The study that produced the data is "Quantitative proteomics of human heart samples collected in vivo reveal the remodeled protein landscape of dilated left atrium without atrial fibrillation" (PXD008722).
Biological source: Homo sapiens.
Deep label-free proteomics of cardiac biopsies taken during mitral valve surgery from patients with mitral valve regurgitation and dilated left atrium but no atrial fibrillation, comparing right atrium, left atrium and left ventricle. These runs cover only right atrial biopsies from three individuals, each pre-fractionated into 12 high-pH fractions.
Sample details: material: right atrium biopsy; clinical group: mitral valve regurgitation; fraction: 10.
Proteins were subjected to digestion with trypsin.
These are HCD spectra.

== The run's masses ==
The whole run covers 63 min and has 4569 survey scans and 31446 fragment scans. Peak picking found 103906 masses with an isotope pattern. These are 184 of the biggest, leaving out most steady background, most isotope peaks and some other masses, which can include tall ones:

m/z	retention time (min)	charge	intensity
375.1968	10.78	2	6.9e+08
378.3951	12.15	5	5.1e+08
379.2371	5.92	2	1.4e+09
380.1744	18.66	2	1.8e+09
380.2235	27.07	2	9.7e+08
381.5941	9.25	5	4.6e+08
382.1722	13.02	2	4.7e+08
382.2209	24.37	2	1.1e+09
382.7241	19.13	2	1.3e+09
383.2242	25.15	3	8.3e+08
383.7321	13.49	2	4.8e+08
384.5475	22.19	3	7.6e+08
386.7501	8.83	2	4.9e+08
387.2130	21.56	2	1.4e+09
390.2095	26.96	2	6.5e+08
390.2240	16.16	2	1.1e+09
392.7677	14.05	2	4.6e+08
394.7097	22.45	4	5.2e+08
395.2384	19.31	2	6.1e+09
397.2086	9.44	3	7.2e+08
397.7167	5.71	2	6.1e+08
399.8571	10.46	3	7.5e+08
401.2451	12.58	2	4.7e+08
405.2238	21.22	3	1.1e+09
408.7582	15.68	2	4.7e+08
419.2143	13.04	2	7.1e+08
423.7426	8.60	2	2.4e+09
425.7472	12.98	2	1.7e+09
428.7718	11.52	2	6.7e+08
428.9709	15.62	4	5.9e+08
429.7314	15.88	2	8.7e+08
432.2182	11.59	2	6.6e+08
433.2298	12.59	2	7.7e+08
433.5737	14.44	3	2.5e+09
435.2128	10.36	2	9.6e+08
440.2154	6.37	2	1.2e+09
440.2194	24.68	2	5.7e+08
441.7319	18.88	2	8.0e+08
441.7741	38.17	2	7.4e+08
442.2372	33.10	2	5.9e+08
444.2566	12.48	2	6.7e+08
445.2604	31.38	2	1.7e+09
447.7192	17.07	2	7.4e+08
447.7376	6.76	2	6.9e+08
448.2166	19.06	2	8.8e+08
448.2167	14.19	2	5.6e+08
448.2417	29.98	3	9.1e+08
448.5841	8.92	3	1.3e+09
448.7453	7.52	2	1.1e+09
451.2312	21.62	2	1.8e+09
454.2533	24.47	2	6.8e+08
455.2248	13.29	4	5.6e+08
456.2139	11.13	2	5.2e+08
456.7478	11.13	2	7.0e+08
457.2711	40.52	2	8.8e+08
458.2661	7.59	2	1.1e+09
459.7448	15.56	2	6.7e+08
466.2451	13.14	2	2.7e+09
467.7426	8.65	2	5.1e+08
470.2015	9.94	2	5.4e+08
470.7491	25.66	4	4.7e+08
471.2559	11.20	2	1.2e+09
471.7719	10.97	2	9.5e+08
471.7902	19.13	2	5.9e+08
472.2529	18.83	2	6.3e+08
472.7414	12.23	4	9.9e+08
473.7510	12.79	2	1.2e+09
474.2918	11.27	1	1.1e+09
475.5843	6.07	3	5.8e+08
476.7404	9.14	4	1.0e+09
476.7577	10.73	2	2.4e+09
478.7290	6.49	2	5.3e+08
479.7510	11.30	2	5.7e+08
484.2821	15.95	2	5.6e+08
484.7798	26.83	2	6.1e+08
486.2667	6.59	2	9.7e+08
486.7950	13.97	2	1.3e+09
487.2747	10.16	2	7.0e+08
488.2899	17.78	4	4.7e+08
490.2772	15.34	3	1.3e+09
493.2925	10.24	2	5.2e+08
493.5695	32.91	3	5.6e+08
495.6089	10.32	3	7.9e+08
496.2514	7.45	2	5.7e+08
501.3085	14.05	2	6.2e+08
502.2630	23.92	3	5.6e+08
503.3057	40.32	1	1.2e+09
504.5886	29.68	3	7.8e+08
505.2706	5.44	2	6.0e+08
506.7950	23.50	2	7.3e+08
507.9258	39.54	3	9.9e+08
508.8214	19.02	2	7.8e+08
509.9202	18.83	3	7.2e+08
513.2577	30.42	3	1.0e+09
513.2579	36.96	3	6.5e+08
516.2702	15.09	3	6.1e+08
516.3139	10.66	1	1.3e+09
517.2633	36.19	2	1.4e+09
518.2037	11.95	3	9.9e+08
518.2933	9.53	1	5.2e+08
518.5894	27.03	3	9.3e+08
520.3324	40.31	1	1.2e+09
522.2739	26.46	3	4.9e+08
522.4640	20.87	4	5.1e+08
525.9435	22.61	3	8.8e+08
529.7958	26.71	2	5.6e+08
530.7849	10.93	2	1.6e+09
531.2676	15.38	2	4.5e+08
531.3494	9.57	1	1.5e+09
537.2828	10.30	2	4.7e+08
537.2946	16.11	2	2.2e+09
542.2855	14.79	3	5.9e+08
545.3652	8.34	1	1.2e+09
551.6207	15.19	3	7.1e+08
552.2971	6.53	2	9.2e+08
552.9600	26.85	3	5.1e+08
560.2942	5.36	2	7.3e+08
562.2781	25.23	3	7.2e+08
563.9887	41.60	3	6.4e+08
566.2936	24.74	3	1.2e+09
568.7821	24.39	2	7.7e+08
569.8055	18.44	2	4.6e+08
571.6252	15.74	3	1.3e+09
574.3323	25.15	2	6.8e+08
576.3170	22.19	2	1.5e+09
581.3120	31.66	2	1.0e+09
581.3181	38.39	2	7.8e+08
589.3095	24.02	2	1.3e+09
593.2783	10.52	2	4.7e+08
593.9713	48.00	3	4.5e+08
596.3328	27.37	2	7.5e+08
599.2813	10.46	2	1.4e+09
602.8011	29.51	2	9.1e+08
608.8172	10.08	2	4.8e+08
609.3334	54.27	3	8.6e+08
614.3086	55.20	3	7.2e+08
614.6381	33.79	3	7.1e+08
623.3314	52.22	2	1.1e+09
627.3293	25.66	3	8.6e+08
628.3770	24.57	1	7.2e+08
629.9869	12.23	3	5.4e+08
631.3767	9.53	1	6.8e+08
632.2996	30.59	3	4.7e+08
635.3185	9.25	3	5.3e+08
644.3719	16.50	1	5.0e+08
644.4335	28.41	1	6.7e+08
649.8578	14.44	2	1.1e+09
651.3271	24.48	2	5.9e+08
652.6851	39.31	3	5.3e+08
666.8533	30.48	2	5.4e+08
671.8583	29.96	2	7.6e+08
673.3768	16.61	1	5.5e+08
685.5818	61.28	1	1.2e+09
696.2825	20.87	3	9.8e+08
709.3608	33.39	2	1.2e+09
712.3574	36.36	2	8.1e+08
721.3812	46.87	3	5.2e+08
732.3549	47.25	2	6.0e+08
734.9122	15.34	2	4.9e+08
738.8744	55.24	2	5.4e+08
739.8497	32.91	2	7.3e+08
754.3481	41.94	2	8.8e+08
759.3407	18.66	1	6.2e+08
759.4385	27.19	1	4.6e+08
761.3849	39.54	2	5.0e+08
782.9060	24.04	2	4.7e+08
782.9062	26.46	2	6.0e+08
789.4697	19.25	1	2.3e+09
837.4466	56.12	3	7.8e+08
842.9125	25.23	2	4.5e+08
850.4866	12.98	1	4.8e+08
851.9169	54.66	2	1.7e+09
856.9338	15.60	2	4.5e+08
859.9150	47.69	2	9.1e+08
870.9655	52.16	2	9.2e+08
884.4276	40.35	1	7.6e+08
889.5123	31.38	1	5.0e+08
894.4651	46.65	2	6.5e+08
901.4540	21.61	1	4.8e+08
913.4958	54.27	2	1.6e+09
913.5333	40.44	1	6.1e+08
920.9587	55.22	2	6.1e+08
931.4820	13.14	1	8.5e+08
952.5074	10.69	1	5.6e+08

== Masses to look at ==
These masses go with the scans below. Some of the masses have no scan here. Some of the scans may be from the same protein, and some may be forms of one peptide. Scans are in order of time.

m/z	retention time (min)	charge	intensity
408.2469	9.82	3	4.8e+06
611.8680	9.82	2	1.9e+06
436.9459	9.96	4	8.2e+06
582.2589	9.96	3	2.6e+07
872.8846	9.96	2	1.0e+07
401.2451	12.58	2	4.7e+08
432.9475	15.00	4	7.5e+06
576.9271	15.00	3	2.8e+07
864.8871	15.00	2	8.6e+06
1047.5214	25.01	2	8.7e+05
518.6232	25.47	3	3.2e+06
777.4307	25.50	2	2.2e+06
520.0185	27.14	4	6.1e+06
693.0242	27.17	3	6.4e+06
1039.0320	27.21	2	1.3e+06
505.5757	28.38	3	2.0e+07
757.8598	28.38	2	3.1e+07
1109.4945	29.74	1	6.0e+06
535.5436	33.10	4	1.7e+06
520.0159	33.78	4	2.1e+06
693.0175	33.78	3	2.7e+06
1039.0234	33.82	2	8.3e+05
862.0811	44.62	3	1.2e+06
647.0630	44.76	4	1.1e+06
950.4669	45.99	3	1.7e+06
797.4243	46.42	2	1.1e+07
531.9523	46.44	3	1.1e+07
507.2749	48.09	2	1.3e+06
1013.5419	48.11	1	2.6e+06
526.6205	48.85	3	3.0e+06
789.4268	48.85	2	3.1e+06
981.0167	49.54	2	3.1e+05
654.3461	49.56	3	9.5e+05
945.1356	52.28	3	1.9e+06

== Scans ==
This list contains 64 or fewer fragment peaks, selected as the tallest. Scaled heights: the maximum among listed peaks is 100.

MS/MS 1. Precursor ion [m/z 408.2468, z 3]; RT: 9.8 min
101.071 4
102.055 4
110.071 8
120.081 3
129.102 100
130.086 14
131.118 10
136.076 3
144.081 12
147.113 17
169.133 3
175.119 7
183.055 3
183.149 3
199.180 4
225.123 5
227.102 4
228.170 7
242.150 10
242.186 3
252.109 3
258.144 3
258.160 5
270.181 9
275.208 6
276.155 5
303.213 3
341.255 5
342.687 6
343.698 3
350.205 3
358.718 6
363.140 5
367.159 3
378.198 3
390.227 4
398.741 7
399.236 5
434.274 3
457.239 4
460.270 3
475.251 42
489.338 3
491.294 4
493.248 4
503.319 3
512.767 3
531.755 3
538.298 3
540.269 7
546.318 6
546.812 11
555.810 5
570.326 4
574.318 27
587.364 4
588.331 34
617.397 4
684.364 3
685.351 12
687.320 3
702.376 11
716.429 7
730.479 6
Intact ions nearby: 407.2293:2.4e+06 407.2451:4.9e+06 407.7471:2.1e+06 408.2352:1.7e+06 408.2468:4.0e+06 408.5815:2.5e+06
Peaks accounted for: 147.113 is y1, 275.208 is y2, 489.338 is y4, 617.397 is y5, 730.479 is y6, 434.274 is y7++, 491.294 is y8++, 242.150 is b2, 493.248 is b4, 129.102 is y1-H2O, 130.086 is y1-NH3, 546.318 is y9-H2O++, 546.812 is y9-NH3++, 225.123 is b2-NH3, 101.071 is imm. Q, 110.071 is imm. H
Assignment: IQNHIQTLKK
Estimated probability: 0.99

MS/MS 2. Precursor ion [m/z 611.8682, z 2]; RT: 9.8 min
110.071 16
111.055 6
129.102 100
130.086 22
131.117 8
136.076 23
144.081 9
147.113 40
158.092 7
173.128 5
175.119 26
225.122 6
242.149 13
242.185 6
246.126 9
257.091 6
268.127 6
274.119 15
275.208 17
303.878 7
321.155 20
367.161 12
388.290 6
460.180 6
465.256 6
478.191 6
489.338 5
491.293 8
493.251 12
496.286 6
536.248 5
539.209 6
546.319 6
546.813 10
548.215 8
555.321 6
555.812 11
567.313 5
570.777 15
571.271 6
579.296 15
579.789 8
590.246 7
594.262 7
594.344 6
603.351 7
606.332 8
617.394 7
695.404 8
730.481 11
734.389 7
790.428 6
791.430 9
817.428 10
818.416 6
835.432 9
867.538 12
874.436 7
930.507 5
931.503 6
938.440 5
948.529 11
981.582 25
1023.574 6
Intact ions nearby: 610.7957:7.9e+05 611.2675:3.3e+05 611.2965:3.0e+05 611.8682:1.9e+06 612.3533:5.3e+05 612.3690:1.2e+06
The same neutral mass as scan 1, at another charge and at about the same time. Shared peaks include scan 1's b2, b4, y1, y2, y4, y5, y6 and y8++.
Peaks accounted for: 147.113 is y1, 275.208 is y2, 388.290 is y3, 489.338 is y4, 617.394 is y5, 730.481 is y6, 867.538 is y7, 981.582 is y8, 491.293 is y8++, 555.321 is y9++, 242.149 is b2, 493.251 is b4, 606.332 is b5, 734.389 is b6, 835.432 is b7, 948.529 is b8, 129.102 is y1-H2O, 130.086 is y1-NH3, 546.319 is y9-H2O++, 546.813 is y9-NH3++, 225.122 is b2-NH3, 817.428 is b7-H2O, 818.416 is b7-NH3, 930.507 is b8-H2O, 931.503 is b8-NH3, 465.256 is a4, 603.351 is precursor-NH3++, 242.185 is internal LK, 110.071 is imm. H
Assignment: IQNHIQTLKK
Estimated probability: 0.99

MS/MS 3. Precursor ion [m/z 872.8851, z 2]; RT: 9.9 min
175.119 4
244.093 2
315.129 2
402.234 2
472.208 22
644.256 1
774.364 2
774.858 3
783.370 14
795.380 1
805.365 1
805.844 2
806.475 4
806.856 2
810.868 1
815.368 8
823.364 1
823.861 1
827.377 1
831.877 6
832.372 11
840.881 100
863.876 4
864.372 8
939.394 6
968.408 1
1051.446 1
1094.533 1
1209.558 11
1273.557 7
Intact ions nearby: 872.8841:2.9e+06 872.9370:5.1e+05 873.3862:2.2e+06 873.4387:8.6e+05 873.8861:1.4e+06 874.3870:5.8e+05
Peaks accounted for: 175.119 is y1, 472.208 is y3, 644.256 is y5, 815.368 is y14++, 244.093 is b2, 315.129 is b3, 1273.557 is b12, 968.408 is y8-NH3, 783.370 is y14-CH4SO++, 806.856 is y14-NH3++, 1094.533 is b11-CH4SO, 1209.558 is b12-CH4SO, 840.881 is precursor-CH4SO++, 863.876 is precursor-H2O++, 864.372 is precursor-NH3++
Assignment: DQAANLM[Oxidation]ANRGDHC[Carbamidomethyl]R
Estimated probability: 0.90

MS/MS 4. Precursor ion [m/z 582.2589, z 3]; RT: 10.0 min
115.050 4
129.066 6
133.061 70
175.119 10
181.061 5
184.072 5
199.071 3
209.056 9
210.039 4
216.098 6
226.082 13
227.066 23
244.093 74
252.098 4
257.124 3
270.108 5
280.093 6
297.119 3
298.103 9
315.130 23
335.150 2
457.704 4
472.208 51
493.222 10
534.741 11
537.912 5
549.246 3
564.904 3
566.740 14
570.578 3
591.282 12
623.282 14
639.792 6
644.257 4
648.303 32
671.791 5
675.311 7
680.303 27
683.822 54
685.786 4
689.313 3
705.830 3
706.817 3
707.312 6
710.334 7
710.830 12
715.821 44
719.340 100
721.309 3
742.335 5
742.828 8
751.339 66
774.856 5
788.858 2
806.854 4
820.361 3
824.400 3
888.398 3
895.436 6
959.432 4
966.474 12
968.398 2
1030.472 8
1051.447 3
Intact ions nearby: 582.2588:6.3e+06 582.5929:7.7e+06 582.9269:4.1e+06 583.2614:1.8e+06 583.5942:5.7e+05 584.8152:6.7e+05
The same neutral mass as scan 3, at another charge and at about the same time. Recurring here: scan 3's b2, b3, y1, y3 and y5.
Peaks accounted for: 175.119 is y1, 335.150 is y2, 472.208 is y3, 644.257 is y5, 457.704 is y7++, 493.222 is y8++, 566.740 is y9++, 623.282 is y10++, 680.303 is y11++, 715.821 is y12++, 751.339 is y13++, 244.093 is b2, 315.130 is b3, 534.741 is y9-CH4SO++, 591.282 is y10-CH4SO++, 648.303 is y11-CH4SO++, 671.791 is y11-NH3++, 683.822 is y12-CH4SO++, 706.817 is y12-H2O++, 707.312 is y12-NH3++, 719.340 is y13-CH4SO++, 742.335 is y13-H2O++, 742.828 is y13-NH3++, 806.854 is y14-NH3++, 226.082 is b2-H2O, 227.066 is b2-NH3, 297.119 is b3-H2O, 298.103 is b3-NH3, 216.098 is a2, 257.124 is internal AAN
Assignment: DQAANLM[Oxidation]ANRGDHC[Carbamidomethyl]R
Estimated probability: 0.99

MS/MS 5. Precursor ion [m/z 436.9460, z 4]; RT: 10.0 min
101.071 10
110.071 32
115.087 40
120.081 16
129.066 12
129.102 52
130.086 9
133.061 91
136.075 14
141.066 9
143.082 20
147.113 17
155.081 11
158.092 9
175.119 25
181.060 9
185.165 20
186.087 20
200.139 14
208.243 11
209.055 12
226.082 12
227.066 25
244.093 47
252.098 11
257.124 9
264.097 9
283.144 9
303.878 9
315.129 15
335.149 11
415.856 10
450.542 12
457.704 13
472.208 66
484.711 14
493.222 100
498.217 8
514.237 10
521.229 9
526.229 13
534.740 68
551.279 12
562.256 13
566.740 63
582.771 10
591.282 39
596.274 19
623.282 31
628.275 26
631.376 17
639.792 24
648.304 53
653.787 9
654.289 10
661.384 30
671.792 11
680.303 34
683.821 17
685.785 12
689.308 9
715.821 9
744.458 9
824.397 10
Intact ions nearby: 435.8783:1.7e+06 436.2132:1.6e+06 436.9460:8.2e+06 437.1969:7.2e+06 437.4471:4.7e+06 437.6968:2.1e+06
Same neutral mass as scan 4, at another charge and at about the same time. Shared peaks include that scan's y2, y3, y7++, y8++, y9++, y10++, y11++ and y12++.
Peaks accounted for: 175.119 is y1, 335.149 is y2, 472.208 is y3, 457.704 is y7++, 493.222 is y8++, 566.740 is y9++, 623.282 is y10++, 415.856 is y10+++, 680.303 is y11++, 715.821 is y12++, 244.093 is b2, 315.129 is b3, 158.092 is y1-NH3, 484.711 is y8-NH3++, 534.740 is y9-CH4SO++, 591.282 is y10-CH4SO++, 648.304 is y11-CH4SO++, 671.792 is y11-NH3++, 683.821 is y12-CH4SO++, 226.082 is b2-H2O, 227.066 is b2-NH3, 628.275 is b12-H2O++, 115.087 is internal AA-CO, 143.082 is internal AA, 186.087 is internal AN, 257.124 is internal AAN, 101.071 is imm. Q, 110.071 is imm. H
Assignment: DQAANLM[Oxidation]ANRGDHC[Carbamidomethyl]R
Estimated probability: 0.99

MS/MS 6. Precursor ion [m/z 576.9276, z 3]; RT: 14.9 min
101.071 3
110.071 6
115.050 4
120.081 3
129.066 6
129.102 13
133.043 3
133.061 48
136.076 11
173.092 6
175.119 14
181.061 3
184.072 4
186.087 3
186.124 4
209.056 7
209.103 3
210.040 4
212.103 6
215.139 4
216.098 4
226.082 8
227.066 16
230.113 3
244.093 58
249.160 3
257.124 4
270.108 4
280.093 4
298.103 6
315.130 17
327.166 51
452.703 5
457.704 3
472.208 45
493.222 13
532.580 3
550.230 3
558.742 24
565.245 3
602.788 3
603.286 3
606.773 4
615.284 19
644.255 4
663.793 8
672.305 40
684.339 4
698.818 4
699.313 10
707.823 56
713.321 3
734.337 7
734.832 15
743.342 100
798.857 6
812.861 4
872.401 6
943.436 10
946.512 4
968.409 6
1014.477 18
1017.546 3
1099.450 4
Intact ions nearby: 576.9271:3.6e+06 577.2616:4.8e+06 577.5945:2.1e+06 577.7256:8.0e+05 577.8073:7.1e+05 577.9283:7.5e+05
Compared with scan 4, this peptide measures about 15.99 Da lighter. The peaks in common include that scan's b2, b3, y1, y3, y5, y7++ and y8++. Moved by the same mass, divided by the ion's charge: scan 4's y9++ to 558.742, y10++ to 615.284, y11++ to 672.305, y12++ to 707.823, y13++ to 743.342.
Peaks accounted for: 175.119 is y1, 472.208 is y3, 644.255 is y5, 457.704 is y7++, 493.222 is y8++, 558.742 is y9++, 615.284 is y10++, 672.305 is y11++, 707.823 is y12++, 743.342 is y13++, 244.093 is b2, 315.130 is b3, 968.409 is y8-NH3, 1099.450 is y9-NH3, 550.230 is y9-NH3++, 606.773 is y10-NH3++, 663.793 is y11-NH3++, 698.818 is y12-H2O++, 699.313 is y12-NH3++, 734.337 is y13-H2O++, 734.832 is y13-NH3++, 798.857 is y14-NH3++, 226.082 is b2-H2O, 227.066 is b2-NH3, 298.103 is b3-NH3, 216.098 is a2, 186.087 is internal AN, 257.124 is internal AAN, 101.071 is imm. Q, 110.071 is imm. H, 133.043 is imm. C(cam)
Assignment: DQAANLMANRGDHC[Carbamidomethyl]R
Estimated probability: 0.99

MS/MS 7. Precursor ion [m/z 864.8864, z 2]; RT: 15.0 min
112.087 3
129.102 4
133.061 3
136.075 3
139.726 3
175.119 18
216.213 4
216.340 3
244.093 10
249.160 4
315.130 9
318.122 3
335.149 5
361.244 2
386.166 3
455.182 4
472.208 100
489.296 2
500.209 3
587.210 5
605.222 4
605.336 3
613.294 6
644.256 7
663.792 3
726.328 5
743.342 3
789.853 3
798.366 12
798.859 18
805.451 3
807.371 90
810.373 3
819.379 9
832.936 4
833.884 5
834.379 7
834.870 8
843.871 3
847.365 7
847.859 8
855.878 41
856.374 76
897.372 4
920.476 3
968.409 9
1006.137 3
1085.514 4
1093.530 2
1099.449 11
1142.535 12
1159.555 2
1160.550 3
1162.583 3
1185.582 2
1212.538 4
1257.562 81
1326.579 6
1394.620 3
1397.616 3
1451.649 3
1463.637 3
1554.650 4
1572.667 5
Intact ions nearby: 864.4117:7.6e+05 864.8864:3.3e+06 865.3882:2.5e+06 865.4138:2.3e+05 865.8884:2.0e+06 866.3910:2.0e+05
Same neutral mass as scan 6, in a different charge state and at about the same time. The peaks in common include that scan's b2, b3, y1, y3, y5 and y13++.
Peaks accounted for: 175.119 is y1, 335.149 is y2, 472.208 is y3, 644.256 is y5, 743.342 is y13++, 807.371 is y14++, 244.093 is b2, 315.130 is b3, 386.166 is b4, 500.209 is b5, 613.294 is b6, 1085.514 is b10, 1142.535 is b11, 1257.562 is b12, 1394.620 is b13, 1554.650 is b14, 318.122 is y2-NH3, 455.182 is y3-NH3, 897.372 is y7-NH3, 968.409 is y8-NH3, 1099.449 is y9-NH3, 1212.538 is y10-NH3, 1326.579 is y11-NH3, 663.792 is y11-NH3++, 1397.616 is y12-NH3, 798.366 is y14-H2O++, 798.859 is y14-NH3++, 726.328 is b7-H2O, 855.878 is precursor-H2O++, 856.374 is precursor-NH3++, 112.087 is imm. R-NH3
Assignment: DQAANLMANRGDHC[Carbamidomethyl]R
Estimated probability: 0.99

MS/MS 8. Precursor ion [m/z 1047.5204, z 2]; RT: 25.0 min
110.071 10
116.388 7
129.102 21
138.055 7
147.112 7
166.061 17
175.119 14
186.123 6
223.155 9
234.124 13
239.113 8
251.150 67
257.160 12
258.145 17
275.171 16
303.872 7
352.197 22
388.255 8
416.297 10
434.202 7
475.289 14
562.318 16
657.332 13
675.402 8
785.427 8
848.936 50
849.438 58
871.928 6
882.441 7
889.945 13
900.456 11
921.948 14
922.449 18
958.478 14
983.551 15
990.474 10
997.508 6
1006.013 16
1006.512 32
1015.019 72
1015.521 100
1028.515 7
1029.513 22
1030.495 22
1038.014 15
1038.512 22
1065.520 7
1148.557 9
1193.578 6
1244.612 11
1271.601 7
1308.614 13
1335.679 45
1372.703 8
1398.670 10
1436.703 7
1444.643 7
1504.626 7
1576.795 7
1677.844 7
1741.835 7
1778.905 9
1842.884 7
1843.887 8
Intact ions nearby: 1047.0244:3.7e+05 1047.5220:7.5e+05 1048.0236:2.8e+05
Peaks accounted for: 147.112 is y1, 275.171 is y2, 388.255 is y3, 475.289 is y4, 562.318 is y5, 675.402 is y6, 1065.520 is y9, 1193.578 is y10, 1308.614 is y11, 1436.703 is y12, 1741.835 is y15, 1842.884 is y16, 921.948 is y16++, 990.474 is y17++, 251.150 is b2, 352.197 is b3, 657.332 is b6, 785.427 is b7, 900.456 is b8, 1028.515 is b9, 1271.601 is b11, 129.102 is y1-H2O, 257.160 is y2-H2O, 258.145 is y2-NH3, 1244.612 is y11-CH4SO, 1372.703 is y12-CH4SO, 1576.795 is y14-CH4SO, 1677.844 is y15-CH4SO, 889.945 is y16-CH4SO++, 958.478 is y17-CH4SO++, 882.441 is b8-H2O, 223.155 is a2, 1015.019 is precursor-CH4SO++, 1038.014 is precursor-H2O++, 1038.512 is precursor-NH3++, 110.071 is imm. H, 922.449 is y16++ M+1, 1015.521 is precursor-CH4SO++ M+1, 1029.513 is b9 M+1, 1843.887 is y16 M+1
Assignment: IHTTGFKDQNEM[Oxidation]LSSLQK picked at isotope +1
Estimated probability: 0.99

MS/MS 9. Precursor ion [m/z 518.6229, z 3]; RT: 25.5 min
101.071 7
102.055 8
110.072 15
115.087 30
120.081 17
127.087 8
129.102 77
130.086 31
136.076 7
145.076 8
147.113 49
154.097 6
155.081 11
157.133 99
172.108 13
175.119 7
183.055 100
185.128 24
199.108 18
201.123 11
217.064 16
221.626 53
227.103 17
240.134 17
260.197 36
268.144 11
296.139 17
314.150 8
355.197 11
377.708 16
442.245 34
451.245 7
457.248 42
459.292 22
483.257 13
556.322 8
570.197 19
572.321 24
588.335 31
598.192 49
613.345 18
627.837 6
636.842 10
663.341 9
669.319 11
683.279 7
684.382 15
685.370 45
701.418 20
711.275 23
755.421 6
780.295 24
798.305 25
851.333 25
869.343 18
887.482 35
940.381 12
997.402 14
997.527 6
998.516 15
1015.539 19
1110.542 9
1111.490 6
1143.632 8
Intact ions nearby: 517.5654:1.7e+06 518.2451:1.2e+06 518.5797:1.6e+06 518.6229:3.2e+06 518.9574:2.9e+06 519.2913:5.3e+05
Peaks accounted for: 147.113 is y1, 260.197 is y2, 459.292 is y4, 588.335 is y5, 701.418 is y6, 887.482 is y8, 1015.539 is y9, 1143.632 is y10, 572.321 is y10++, 636.842 is y11++, 685.370 is y12++, 457.248 is y12+++, 185.128 is b2, 129.102 is y1-H2O, 130.086 is y1-NH3, 997.527 is y9-H2O, 998.516 is y9-NH3, 627.837 is y11-H2O++, 157.133 is a2, 355.197 is internal PEK, 483.257 is internal PEKQ, 669.319 is internal PEKQGE, 101.071 is imm. Q, 102.055 is imm. E
Assignment: ALPEKQGEIEAQIK
Estimated probability: 0.99

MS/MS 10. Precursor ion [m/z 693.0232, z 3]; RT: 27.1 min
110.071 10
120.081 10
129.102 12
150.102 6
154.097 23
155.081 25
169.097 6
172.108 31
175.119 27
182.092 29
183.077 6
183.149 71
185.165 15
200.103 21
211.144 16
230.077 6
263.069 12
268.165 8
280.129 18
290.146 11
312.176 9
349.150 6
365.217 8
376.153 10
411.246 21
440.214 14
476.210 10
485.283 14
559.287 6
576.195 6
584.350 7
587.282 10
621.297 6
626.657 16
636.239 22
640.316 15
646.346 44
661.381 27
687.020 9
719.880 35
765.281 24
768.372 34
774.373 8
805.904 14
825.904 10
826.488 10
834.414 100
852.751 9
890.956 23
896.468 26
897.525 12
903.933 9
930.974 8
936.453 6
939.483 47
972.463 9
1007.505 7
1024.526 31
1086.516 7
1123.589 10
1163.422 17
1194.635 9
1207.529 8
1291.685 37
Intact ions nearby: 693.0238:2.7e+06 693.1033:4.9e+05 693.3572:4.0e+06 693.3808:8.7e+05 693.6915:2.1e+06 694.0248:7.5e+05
Peaks accounted for: 175.119 is y1, 312.176 is y2, 411.246 is y3, 640.316 is y5, 768.372 is y6, 896.468 is y7, 1024.526 is y8, 1123.589 is y9, 1194.635 is y10, 1291.685 is y11, 646.346 is y11++, 719.880 is y12++, 805.904 is y14++, 834.414 is y15++, 890.956 is y16++, 939.483 is y17++, 626.657 is y17+++, 200.103 is b2, 1007.505 is y8-NH3, 825.904 is y15-NH3++, 930.974 is y17-NH3++, 182.092 is b2-H2O, 183.077 is b2-NH3, 280.129 is b3-NH3, 621.297 is b7-H2O, 936.453 is b10-H2O, 172.108 is a2, 687.020 is precursor-H2O+++, 169.097 is internal AP, 183.149 is internal PI-CO, 211.144 is internal PI, 230.077 is internal ND, 268.165 is internal PIG, 440.214 is internal PIGGD, 587.282 is internal PIGGDF, 110.071 is imm. H, 120.081 is imm. F
Assignment: QAPIGGDFPAVQKQNDVHR
Estimated probability: 0.99

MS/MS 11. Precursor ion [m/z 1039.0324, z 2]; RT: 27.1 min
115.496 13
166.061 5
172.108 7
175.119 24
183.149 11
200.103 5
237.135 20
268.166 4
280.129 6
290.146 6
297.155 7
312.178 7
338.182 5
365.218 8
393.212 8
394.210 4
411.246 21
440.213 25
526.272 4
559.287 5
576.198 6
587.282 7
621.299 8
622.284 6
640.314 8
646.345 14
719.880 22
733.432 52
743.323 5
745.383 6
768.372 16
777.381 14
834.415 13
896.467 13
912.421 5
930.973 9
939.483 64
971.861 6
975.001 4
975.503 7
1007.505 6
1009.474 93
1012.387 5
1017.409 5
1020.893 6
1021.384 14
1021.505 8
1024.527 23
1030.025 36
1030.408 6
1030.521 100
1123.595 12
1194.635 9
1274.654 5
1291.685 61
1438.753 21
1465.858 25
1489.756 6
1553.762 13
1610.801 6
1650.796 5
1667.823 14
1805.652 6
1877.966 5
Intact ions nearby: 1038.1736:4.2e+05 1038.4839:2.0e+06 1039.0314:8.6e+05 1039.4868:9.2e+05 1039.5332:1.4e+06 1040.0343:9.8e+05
Same neutral mass as scan 10, at another charge and at about the same time. Recurring here: that scan's y8, y9, y10, y11, y11++, y12++, y15++ and y17++.
Peaks accounted for: 175.119 is y1, 312.178 is y2, 411.246 is y3, 526.272 is y4, 640.314 is y5, 768.372 is y6, 896.467 is y7, 1024.527 is y8, 1123.595 is y9, 1194.635 is y10, 1291.685 is y11, 646.345 is y11++, 1438.753 is y12, 719.880 is y12++, 1610.801 is y14, 1667.823 is y15, 834.415 is y15++, 1877.966 is y17, 939.483 is y17++, 975.001 is y18++, 200.103 is b2, 297.155 is b3, 1007.505 is y8-NH3, 1274.654 is y11-NH3, 1650.796 is y15-NH3, 930.973 is y17-NH3++, 280.129 is b3-NH3, 393.212 is b4-NH3, 621.299 is b7-H2O, 622.284 is b7-NH3, 172.108 is a2, 1030.025 is precursor-H2O++, 1030.521 is precursor-NH3++, 237.135 is internal VH, 268.166 is internal PIG, 440.213 is internal PIGGD, 587.282 is internal PIGGDF, 975.503 is y18++ M+1
Assignment: QAPIGGDFPAVQKQNDVHR
Estimated probability: 0.99

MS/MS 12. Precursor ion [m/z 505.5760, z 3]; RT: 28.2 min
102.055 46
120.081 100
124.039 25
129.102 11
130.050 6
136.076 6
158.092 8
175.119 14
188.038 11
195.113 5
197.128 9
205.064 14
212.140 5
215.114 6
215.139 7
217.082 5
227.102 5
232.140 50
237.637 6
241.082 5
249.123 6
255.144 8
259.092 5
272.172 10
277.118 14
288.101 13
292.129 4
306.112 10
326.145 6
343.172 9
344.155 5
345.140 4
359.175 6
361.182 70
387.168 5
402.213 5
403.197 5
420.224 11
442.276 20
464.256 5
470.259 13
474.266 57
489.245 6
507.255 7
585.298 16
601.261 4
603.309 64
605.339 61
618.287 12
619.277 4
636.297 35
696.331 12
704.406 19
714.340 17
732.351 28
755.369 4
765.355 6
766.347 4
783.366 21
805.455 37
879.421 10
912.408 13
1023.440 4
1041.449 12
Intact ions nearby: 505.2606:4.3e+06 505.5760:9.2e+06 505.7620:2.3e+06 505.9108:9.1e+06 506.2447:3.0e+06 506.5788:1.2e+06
Peaks accounted for: 175.119 is y1, 232.140 is y2, 361.182 is y3, 474.266 is y4, 237.637 is y4++, 603.309 is y5, 732.351 is y6, 879.421 is y7, 420.224 is b3, 507.255 is b4, 636.297 is b5, 783.366 is b6, 912.408 is b7, 1041.449 is b8, 158.092 is y1-NH3, 215.114 is y2-NH3, 343.172 is y3-H2O, 344.155 is y3-NH3, 585.298 is y5-H2O, 714.340 is y6-H2O, 402.213 is b3-H2O, 403.197 is b3-NH3, 489.245 is b4-H2O, 618.287 is b5-H2O, 619.277 is b5-NH3, 765.355 is b6-H2O, 766.347 is b6-NH3, 1023.440 is b8-H2O, 755.369 is a6, 217.082 is internal SE, 241.082 is internal EE-H2O, 249.123 is internal EF-CO, 259.092 is internal EE, 277.118 is internal EF, 292.129 is internal YQ, 345.140 is internal QSE, 102.055 is imm. E, 120.081 is imm. F, 136.076 is imm. Y
Assignment: KYQSEFEEIEGR
Estimated probability: 0.99
Probable co-eluting peptide: GM[Oxidation]TVYGLPR [z=2] - 205.064 is b2, 272.172 is y2, 306.112 is b3, 442.276 is y4, 605.339 is y5, 704.406 is y6, 805.455 is y7

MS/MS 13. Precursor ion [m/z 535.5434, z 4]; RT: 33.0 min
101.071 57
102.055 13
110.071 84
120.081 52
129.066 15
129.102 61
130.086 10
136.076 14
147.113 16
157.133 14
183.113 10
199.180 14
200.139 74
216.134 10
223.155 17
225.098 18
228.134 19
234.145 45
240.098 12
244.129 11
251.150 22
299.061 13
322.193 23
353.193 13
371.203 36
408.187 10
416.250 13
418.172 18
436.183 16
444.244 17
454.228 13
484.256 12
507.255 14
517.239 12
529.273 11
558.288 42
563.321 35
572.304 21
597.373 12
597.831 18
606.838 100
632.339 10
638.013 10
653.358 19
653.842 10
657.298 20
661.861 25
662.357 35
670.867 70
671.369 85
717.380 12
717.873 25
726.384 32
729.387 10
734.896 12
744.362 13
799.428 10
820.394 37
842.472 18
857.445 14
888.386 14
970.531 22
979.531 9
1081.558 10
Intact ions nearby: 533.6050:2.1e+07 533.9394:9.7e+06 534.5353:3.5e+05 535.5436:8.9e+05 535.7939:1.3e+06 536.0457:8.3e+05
Peaks accounted for: 147.113 is y1, 234.145 is y2, 371.203 is y3, 597.373 is y5, 563.321 is y10++, 606.838 is y11++, 670.867 is y12++, 734.896 is y13++, 638.013 is y17+++, 228.134 is b2, 558.288 is b5, 671.369 is b6, 799.428 is b7, 129.102 is y1-H2O, 130.086 is y1-NH3, 216.134 is y2-H2O, 353.193 is y3-H2O, 597.831 is y11-H2O++, 661.861 is y12-H2O++, 662.357 is y12-NH3++, 726.384 is y13-NH3++, 454.228 is b4-NH3, 653.358 is b6-H2O, 200.139 is a2, 223.155 is internal IH-CO, 225.098 is internal HS, 244.129 is internal KD, 251.150 is internal IH, 444.244 is internal IKDS, 101.071 is imm. Q, 110.071 is imm. H
Assignment: NIKDSLQQSSGRIDIIHSK
Estimated probability: 0.99

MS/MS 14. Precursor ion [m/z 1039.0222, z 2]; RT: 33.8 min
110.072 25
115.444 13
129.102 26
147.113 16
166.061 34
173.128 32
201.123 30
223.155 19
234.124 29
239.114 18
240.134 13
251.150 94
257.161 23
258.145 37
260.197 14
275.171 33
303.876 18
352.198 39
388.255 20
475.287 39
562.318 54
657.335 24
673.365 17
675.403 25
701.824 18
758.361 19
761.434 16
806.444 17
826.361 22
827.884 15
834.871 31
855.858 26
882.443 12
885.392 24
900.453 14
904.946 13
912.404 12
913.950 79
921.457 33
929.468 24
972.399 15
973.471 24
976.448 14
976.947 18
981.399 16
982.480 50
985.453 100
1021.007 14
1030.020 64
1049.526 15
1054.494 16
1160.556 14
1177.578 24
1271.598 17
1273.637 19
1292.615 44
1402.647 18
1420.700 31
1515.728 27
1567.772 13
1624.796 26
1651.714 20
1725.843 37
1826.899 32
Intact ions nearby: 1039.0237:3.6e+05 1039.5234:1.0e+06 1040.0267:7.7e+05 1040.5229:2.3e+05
Peaks accounted for: 147.113 is y1, 275.171 is y2, 388.255 is y3, 475.287 is y4, 562.318 is y5, 675.403 is y6, 806.444 is y7, 1049.526 is y9, 1177.578 is y10, 1292.615 is y11, 1420.700 is y12, 1567.772 is y13, 1624.796 is y14, 1725.843 is y15, 1826.899 is y16, 913.950 is y16++, 982.480 is y17++, 251.150 is b2, 352.198 is b3, 657.335 is b6, 900.453 is b8, 1271.598 is b11, 1402.647 is b12, 701.824 is b12++, 1515.728 is b13, 758.361 is b13++, 129.102 is y1-H2O, 257.161 is y2-H2O, 258.145 is y2-NH3, 1160.556 is y10-NH3, 904.946 is y16-H2O++, 973.471 is y17-H2O++, 882.443 is b8-H2O, 223.155 is a2, 1030.020 is precursor-H2O++, 173.128 is internal LS-CO, 201.123 is internal LS, 239.114 is internal HT, 110.072 is imm. H
Assignment: IHTTGFKDQNEMLSSLQK
Estimated probability: 0.99

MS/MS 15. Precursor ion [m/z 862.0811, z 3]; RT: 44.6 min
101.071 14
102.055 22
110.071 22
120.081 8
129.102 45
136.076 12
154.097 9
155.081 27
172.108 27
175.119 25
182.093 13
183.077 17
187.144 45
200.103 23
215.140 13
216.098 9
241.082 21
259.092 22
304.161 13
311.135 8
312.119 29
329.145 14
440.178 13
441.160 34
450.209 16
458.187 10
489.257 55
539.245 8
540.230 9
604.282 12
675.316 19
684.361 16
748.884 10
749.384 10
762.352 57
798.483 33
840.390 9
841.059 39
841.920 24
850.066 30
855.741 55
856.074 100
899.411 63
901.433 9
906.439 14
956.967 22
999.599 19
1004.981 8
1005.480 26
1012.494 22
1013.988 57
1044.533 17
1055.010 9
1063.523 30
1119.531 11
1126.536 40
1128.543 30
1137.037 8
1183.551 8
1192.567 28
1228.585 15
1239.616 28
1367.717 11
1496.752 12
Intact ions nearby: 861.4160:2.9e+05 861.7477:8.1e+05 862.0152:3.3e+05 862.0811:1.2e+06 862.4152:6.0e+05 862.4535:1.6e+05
Peaks accounted for: 175.119 is y1, 489.257 is y3, 604.282 is y4, 675.316 is y5, 762.352 is y6, 899.411 is y7, 450.209 is y7++, 1012.494 is y8, 1126.536 is y9, 1239.616 is y10, 1367.717 is y11, 684.361 is y11++, 1496.752 is y12, 748.884 is y12++, 841.920 is y13++, 906.439 is y14++, 956.967 is y15++, 1013.988 is y16++, 1063.523 is y17++, 1192.567 is y19++, 200.103 is b2, 329.145 is b3, 458.187 is b4, 1004.981 is y16-H2O++, 1005.480 is y16-NH3++, 1055.010 is y17-NH3++, 1119.531 is y18-NH3++, 1183.551 is y19-H2O++, 182.093 is b2-H2O, 183.077 is b2-NH3, 311.135 is b3-H2O, 312.119 is b3-NH3, 440.178 is b4-H2O, 441.160 is b4-NH3, 539.245 is b5-H2O, 540.230 is b5-NH3, 101.071 is a1, 172.108 is a2, 855.741 is precursor-H2O+++, 856.074 is precursor-NH3+++, 216.098 is internal NT, 241.082 is internal EE-H2O, 259.092 is internal EE, 102.055 is imm. E, 110.071 is imm. H, 749.384 is y12++ M+1
Assignment: QAEEVNTEWEKLNLHSADWQR picked at isotope +1
Estimated probability: 0.99

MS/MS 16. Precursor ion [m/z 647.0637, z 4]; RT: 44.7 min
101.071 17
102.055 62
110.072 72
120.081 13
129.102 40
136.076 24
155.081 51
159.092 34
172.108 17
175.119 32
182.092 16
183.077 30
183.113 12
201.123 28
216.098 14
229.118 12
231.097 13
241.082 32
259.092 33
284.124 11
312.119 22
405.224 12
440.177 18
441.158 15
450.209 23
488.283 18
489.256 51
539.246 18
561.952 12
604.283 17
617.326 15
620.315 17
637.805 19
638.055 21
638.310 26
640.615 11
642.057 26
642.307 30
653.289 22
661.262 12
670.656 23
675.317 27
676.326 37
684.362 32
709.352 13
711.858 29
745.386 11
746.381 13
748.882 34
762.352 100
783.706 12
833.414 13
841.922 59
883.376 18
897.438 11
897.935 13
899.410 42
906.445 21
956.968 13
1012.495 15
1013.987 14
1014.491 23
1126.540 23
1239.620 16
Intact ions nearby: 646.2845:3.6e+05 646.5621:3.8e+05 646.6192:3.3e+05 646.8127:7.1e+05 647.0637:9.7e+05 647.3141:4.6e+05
Peaks accounted for: 175.119 is y1, 489.256 is y3, 604.283 is y4, 675.317 is y5, 762.352 is y6, 899.410 is y7, 450.209 is y7++, 1012.495 is y8, 1126.540 is y9, 1239.620 is y10, 620.315 is y10++, 684.362 is y11++, 748.882 is y12++, 841.922 is y13++, 906.445 is y14++, 956.968 is y15++, 638.310 is y15+++, 1013.987 is y16++, 676.326 is y16+++, 709.352 is y17+++, 833.414 is y13-NH3++, 897.438 is y14-H2O++, 897.935 is y14-NH3++, 182.092 is b2-H2O, 183.077 is b2-NH3, 312.119 is b3-NH3, 440.177 is b4-H2O, 441.158 is b4-NH3, 539.246 is b5-H2O, 653.289 is b6-H2O, 883.376 is b8-H2O, 101.071 is a1, 172.108 is a2, 642.057 is precursor-H2O++++, 642.307 is precursor-NH3++++, 201.123 is internal EV-CO, 216.098 is internal NT, 229.118 is internal EV, 231.097 is internal TE, 241.082 is internal EE-H2O, 259.092 is internal EE, 102.055 is imm. E, 110.072 is imm. H, 159.092 is imm. W, 1014.491 is y16++ M+1
Assignment: QAEEVNTEWEKLNLHSADWQR picked at isotope +2
Estimated probability: 0.99

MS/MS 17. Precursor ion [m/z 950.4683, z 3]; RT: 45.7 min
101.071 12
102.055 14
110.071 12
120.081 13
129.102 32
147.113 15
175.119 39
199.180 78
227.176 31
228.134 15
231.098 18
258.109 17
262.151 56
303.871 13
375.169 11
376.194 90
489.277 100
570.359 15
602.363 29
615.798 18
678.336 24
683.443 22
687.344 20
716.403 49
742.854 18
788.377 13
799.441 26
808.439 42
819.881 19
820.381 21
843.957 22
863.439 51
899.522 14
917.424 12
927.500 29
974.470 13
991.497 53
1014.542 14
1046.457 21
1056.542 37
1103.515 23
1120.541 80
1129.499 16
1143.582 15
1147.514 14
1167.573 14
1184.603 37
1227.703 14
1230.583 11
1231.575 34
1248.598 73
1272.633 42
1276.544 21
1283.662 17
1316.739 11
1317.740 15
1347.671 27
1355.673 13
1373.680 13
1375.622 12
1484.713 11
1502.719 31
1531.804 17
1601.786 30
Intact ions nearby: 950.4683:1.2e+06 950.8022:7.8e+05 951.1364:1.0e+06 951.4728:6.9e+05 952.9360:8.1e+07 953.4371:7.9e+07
Peaks accounted for: 175.119 is y1, 262.151 is y2, 376.194 is y3, 489.277 is y4, 602.363 is y5, 716.403 is y6, 863.439 is y7, 991.497 is y8, 1120.541 is y9, 1248.598 is y10, 1347.671 is y11, 227.176 is b2, 570.359 is b6, 683.443 is b7, 899.522 is b9, 1014.542 is b10, 1143.582 is b11, 1272.633 is b12, 1373.680 is b13, 687.344 is b13++, 1502.719 is b14, 1601.786 is b15, 799.441 is y7-CH4SO, 927.500 is y8-CH4SO, 974.470 is y8-NH3, 1056.542 is y9-CH4SO, 1103.515 is y9-NH3, 1184.603 is y10-CH4SO, 1230.583 is y10-H2O, 1231.575 is y10-NH3, 615.798 is y10-H2O++, 1283.662 is y11-CH4SO, 1355.673 is b13-H2O, 678.336 is b13-H2O++, 1484.713 is b14-H2O, 742.854 is b14-H2O++, 199.180 is a2, 228.134 is internal VQ, 231.098 is internal ET, 258.109 is internal QE, 375.169 is internal M[Oxidation]NL, 101.071 is imm. Q, 102.055 is imm. E
Assignment: LIGTGKLSEDEETEVQEQM[Oxidation]NLLNSR
Estimated probability: 0.99

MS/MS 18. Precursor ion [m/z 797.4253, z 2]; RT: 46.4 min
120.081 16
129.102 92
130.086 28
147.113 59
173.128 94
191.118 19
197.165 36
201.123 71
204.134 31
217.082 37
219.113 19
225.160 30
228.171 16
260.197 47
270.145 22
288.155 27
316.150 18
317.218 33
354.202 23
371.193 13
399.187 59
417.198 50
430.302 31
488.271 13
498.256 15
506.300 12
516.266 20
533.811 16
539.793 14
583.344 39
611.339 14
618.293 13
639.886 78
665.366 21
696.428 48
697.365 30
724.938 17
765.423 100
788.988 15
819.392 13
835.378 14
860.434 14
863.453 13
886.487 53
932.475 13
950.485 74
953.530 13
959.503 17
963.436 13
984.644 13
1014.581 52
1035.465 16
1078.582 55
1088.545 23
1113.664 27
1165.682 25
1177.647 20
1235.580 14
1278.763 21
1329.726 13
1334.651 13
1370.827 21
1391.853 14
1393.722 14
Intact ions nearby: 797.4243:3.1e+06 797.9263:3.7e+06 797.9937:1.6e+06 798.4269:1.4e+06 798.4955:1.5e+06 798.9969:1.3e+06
Peaks accounted for: 147.113 is y1, 260.197 is y2, 506.300 is y4, 863.453 is y7, 950.485 is y8, 1078.582 is y9, 539.793 is y9++, 1177.647 is y10, 1393.722 is y12, 697.365 is y12++, 201.123 is b2, 288.155 is b3, 417.198 is b4, 516.266 is b5, 860.434 is b8, 959.503 is b9, 1088.545 is b10, 1235.580 is b11, 618.293 is b11++, 1334.651 is b12, 129.102 is y1-H2O, 130.086 is y1-NH3, 886.487 is y8-CH4SO, 932.475 is y8-H2O, 1014.581 is y9-CH4SO, 1329.726 is y12-CH4SO, 665.366 is y12-CH4SO++, 270.145 is b3-H2O, 399.187 is b4-H2O, 498.256 is b5-H2O, 173.128 is a2, 488.271 is a5, 765.423 is precursor-CH4SO++, 217.082 is internal SE, 228.171 is internal VK, 316.150 is internal SEV
Assignment: SLSEVKSEVEM[Oxidation]VIK
Estimated probability: 0.99

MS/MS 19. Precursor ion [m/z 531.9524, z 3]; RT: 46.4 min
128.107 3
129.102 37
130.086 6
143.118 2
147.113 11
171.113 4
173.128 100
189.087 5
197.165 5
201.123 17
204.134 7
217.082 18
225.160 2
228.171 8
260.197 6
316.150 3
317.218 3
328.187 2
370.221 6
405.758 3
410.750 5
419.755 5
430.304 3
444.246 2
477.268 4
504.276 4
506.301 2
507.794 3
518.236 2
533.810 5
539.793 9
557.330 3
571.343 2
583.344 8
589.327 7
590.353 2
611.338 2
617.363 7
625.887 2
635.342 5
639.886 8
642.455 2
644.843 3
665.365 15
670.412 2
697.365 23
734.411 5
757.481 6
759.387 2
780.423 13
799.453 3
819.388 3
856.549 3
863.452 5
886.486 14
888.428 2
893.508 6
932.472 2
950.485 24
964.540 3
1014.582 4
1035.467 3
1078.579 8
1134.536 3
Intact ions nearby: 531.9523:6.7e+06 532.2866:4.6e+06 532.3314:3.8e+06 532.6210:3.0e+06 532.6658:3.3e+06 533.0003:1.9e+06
Same neutral mass as scan 18, in a different charge state and at about the same time. Shared peaks include that scan's y1, y2, y4, y7, y8, y9, y9++ and y12++.
Peaks accounted for: 147.113 is y1, 260.197 is y2, 506.301 is y4, 635.342 is y5, 734.411 is y6, 863.452 is y7, 950.485 is y8, 1078.579 is y9, 539.793 is y9++, 589.327 is y10++, 697.365 is y12++, 201.123 is b2, 129.102 is y1-H2O, 130.086 is y1-NH3, 571.343 is y5-CH4SO, 670.412 is y6-CH4SO, 799.453 is y7-CH4SO, 886.486 is y8-CH4SO, 932.472 is y8-H2O, 1014.582 is y9-CH4SO, 507.794 is y9-CH4SO++, 557.330 is y10-CH4SO++, 644.843 is y11-H2O++, 665.365 is y12-CH4SO++, 173.128 is a2, 189.087 is internal SE-CO, 217.082 is internal SE, 228.171 is internal VK, 316.150 is internal SEV, 444.246 is internal SEVK
Assignment: SLSEVKSEVEM[Oxidation]VIK
Estimated probability: 0.99
Probable co-eluting peptide: VAIYLSERL [z=2] - 171.113 is b2, 504.276 is y4, 617.363 is y5, 780.423 is y6, 893.508 is y7, 964.540 is y8

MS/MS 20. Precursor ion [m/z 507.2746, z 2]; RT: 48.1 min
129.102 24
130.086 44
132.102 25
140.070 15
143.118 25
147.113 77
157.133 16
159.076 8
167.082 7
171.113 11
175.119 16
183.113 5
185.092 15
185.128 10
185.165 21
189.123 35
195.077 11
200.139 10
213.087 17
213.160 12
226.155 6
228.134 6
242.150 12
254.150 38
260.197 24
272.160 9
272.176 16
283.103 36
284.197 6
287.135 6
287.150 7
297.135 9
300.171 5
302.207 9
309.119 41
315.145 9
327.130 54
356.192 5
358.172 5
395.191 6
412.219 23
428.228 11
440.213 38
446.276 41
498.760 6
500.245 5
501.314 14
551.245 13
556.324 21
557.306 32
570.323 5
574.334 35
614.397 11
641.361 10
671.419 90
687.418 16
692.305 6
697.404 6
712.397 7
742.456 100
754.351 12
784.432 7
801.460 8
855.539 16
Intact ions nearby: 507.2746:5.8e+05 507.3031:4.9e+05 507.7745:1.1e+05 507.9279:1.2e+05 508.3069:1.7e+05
Peaks accounted for: 147.113 is y1, 260.197 is y2, 446.276 is y3, 574.334 is y4, 687.418 is y5, 801.460 is y6, 213.087 is b2, 327.130 is b3, 440.213 is b4, 754.351 is b6, 129.102 is y1-H2O, 130.086 is y1-NH3, 556.324 is y4-H2O, 557.306 is y4-NH3, 784.432 is y6-NH3, 195.077 is b2-H2O, 309.119 is b3-H2O, 551.245 is b5-NH3, 185.092 is a2, 412.219 is a4, 498.760 is precursor-NH3++, 356.192 is internal NLQ, 428.228 is internal LQW
Assignment: [Gln->pyro-Glu]-QTNLQWIK
Estimated probability: 0.99

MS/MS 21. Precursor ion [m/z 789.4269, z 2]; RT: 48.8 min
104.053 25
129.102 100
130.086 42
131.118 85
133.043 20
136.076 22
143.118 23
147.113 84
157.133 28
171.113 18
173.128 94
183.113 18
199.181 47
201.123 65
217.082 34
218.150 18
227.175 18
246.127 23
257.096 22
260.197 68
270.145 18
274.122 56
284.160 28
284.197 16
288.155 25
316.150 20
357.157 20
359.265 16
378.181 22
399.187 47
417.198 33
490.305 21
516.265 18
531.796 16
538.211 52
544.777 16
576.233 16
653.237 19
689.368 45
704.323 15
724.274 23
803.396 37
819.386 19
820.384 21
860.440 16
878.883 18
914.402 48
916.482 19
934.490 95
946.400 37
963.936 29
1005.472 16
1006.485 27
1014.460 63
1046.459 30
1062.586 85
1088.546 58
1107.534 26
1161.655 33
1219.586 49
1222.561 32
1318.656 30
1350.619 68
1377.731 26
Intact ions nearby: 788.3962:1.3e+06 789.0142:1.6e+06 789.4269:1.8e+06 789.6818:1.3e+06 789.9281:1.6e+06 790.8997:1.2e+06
Relative to scan 19, this peptide measures about 16.00 Da lighter. Shared peaks include scan 19's b2, y1 and y2. Moved by the same mass, divided by the ion's charge: scan 19's y4 to 490.305, y8 to 934.490, y9 to 1062.586, y9++ to 531.796, y12++ to 689.368.
Peaks accounted for: 147.113 is y1, 260.197 is y2, 359.265 is y3, 490.305 is y4, 934.490 is y8, 1062.586 is y9, 531.796 is y9++, 1161.655 is y10, 1377.731 is y12, 689.368 is y12++, 201.123 is b2, 288.155 is b3, 417.198 is b4, 516.265 is b5, 860.440 is b8, 1088.546 is b10, 544.777 is b10++, 1219.586 is b11, 1318.656 is b12, 129.102 is y1-H2O, 130.086 is y1-NH3, 916.482 is y8-H2O, 183.113 is b2-H2O, 270.145 is b3-H2O, 399.187 is b4-H2O, 173.128 is a2, 217.082 is internal SE, 316.150 is internal SEV, 104.053 is imm. M
Assignment: SLSEVKSEVEMVIK
Estimated probability: 0.99
Probable co-eluting peptide: LC[Carbamidomethyl]TVATLRETYGEM[Oxidation]ADC[Carbamidomethyl]C[Carbamidomethyl]AK [z=3] - 218.150 is y2, 274.122 is b2, 378.181 is y3, 538.211 is y4, 653.237 is y5, 724.274 is y6

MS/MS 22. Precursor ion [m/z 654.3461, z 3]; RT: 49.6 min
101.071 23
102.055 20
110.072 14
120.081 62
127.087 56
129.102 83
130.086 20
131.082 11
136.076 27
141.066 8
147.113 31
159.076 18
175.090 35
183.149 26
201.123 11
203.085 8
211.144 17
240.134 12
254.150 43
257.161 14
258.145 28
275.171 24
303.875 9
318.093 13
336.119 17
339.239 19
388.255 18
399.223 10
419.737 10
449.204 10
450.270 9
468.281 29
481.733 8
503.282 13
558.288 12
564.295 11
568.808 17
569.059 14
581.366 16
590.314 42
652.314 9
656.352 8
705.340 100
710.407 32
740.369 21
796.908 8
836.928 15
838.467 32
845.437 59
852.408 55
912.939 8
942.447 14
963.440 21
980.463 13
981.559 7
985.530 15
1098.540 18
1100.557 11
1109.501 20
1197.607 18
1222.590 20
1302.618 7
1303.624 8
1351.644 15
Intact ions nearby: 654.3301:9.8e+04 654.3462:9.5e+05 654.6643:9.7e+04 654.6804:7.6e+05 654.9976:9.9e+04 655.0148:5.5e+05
Peaks accounted for: 147.113 is y1, 275.171 is y2, 388.255 is y3, 503.282 is y4, 590.314 is y5, 705.340 is y6, 852.408 is y7, 980.463 is y8, 1109.501 is y9, 1222.590 is y10, 1351.644 is y11, 740.369 is y12++, 796.908 is y13++, 845.437 is y14++, 159.076 is b2, 981.559 is b9, 129.102 is y1-H2O, 130.086 is y1-NH3, 257.161 is y2-H2O, 258.145 is y2-NH3, 963.440 is y8-NH3, 481.733 is y8-H2O++, 836.928 is y14-NH3++, 141.066 is b2-H2O, 254.150 is b3-H2O, 131.082 is a2, 183.149 is internal IP-CO, 201.123 is internal SI, 211.144 is internal IP, 318.093 is internal N[Deamidated]SD, 339.239 is internal PLK, 468.281 is internal PLKE, 581.366 is internal PLKEL, 710.407 is internal PLKELE, 101.071 is imm. Q, 102.055 is imm. E, 120.081 is imm. F
Assignment: ASIPLKELEQFN[Deamidated]SDIQK
Estimated probability: 0.99

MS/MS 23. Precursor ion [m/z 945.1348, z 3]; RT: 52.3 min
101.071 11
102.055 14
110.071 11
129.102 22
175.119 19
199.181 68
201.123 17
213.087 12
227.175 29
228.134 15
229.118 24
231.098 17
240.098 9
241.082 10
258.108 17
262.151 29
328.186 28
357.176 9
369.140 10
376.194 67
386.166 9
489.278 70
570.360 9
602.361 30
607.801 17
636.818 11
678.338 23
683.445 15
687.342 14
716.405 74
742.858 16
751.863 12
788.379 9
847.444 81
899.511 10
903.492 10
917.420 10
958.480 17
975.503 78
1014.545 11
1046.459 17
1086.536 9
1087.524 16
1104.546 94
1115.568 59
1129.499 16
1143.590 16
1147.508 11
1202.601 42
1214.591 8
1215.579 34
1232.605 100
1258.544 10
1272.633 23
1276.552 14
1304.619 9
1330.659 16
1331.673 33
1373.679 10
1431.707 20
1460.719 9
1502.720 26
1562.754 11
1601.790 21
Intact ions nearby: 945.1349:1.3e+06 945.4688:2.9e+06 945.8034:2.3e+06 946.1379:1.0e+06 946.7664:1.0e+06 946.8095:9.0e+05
Against scan 17, the neutral mass is about 16.00 Da lighter. Recurring here: scan 17's b14, b15, y1, y2, y3, y4, y5 and y6. Shifted by that mass: that scan's y7 to 847.444, y8 to 975.503, y9 to 1104.546, y10 to 1232.605, y11 to 1331.673.
Peaks accounted for: 175.119 is y1, 262.151 is y2, 376.194 is y3, 489.278 is y4, 602.361 is y5, 716.405 is y6, 847.444 is y7, 975.503 is y8, 1104.546 is y9, 1232.605 is y10, 1331.673 is y11, 1460.719 is y12, 227.175 is b2, 570.360 is b6, 683.445 is b7, 899.511 is b9, 1014.545 is b10, 1143.590 is b11, 1272.633 is b12, 636.818 is b12++, 1373.679 is b13, 687.342 is b13++, 1502.720 is b14, 751.863 is b14++, 1601.790 is b15, 958.480 is y8-NH3, 1086.536 is y9-H2O, 1087.524 is y9-NH3, 1214.591 is y10-H2O, 1215.579 is y10-NH3, 607.801 is y10-H2O++, 678.338 is b13-H2O++, 742.858 is b14-H2O++, 199.181 is a2, 201.123 is internal LS, 213.087 is internal ET-H2O, 228.134 is internal VQ, 229.118 is internal EV, 231.098 is internal ET, 240.098 is internal QE-H2O, 258.108 is internal QE, 357.176 is internal EVQ, 386.166 is internal QEQ, 101.071 is imm. Q, 102.055 is imm. E
Assignment: LIGTGKLSEDEETEVQEQMNLLNSR
Estimated probability: 0.99

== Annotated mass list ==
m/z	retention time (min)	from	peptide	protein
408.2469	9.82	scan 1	IQNHIQTLKK	DMD
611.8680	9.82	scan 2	IQNHIQTLKK	DMD
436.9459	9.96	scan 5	DQAANLM[Oxidation]ANRGDHC[Carbamidomethyl]R	DMD
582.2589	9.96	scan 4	DQAANLM[Oxidation]ANRGDHC[Carbamidomethyl]R	DMD
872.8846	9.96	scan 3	DQAANLM[Oxidation]ANRGDHC[Carbamidomethyl]R	DMD
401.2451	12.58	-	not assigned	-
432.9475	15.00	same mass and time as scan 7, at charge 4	DQAANLMANRGDHC[Carbamidomethyl]R	DMD
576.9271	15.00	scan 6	DQAANLMANRGDHC[Carbamidomethyl]R	DMD
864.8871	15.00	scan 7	DQAANLMANRGDHC[Carbamidomethyl]R	DMD
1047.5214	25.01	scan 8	IHTTGFKDQNEM[Oxidation]LSSLQK picked at isotope +1	DMD
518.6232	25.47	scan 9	ALPEKQGEIEAQIK	DMD
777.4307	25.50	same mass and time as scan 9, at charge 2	ALPEKQGEIEAQIK	DMD
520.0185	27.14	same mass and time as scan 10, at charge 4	QAPIGGDFPAVQKQNDVHR	DMD
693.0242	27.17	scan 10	QAPIGGDFPAVQKQNDVHR	DMD
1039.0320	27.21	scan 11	QAPIGGDFPAVQKQNDVHR	DMD
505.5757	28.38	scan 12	KYQSEFEEIEGR	DMD
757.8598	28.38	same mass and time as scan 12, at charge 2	KYQSEFEEIEGR	DMD
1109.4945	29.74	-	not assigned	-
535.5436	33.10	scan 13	NIKDSLQQSSGRIDIIHSK	DMD
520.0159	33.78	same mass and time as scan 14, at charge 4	IHTTGFKDQNEMLSSLQK	DMD
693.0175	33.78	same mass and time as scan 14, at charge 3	IHTTGFKDQNEMLSSLQK	DMD
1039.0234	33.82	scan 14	IHTTGFKDQNEMLSSLQK	DMD
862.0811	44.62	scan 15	QAEEVNTEWEKLNLHSADWQR picked at isotope +1	DMD
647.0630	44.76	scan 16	QAEEVNTEWEKLNLHSADWQR picked at isotope +2	DMD
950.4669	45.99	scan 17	LIGTGKLSEDEETEVQEQM[Oxidation]NLLNSR	DMD
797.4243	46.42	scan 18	SLSEVKSEVEM[Oxidation]VIK	DMD
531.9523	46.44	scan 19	SLSEVKSEVEM[Oxidation]VIK	DMD
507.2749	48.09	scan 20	[Gln->pyro-Glu]-QTNLQWIK	DMD
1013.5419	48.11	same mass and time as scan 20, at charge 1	[Gln->pyro-Glu]-QTNLQWIK	DMD
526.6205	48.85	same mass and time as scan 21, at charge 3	SLSEVKSEVEMVIK	DMD
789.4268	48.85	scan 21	SLSEVKSEVEMVIK	DMD
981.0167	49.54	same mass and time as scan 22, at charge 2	ASIPLKELEQFN[Deamidated]SDIQK	DMD
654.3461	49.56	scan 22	ASIPLKELEQFN[Deamidated]SDIQK	DMD
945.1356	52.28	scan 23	LIGTGKLSEDEETEVQEQMNLLNSR	DMD

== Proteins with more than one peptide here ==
- Scans 1, 2, 3, 4, 5, 6, 7, 8, 9, 10, 11, 12, 13, 14, 15, 16, 17, 18, 19, 20, 21, 22 and 23: 12 peptides of Dystrophin (DMD, P11532). These scans cover residues 406-430, 585-602, 1017-1028, 1053-1062, 1511-1524, 1736-1750, 1776-1792, 2040-2058, 2297-2304, 2308-2321, 2831-2849 and 2907-2927 of its 3685 residues.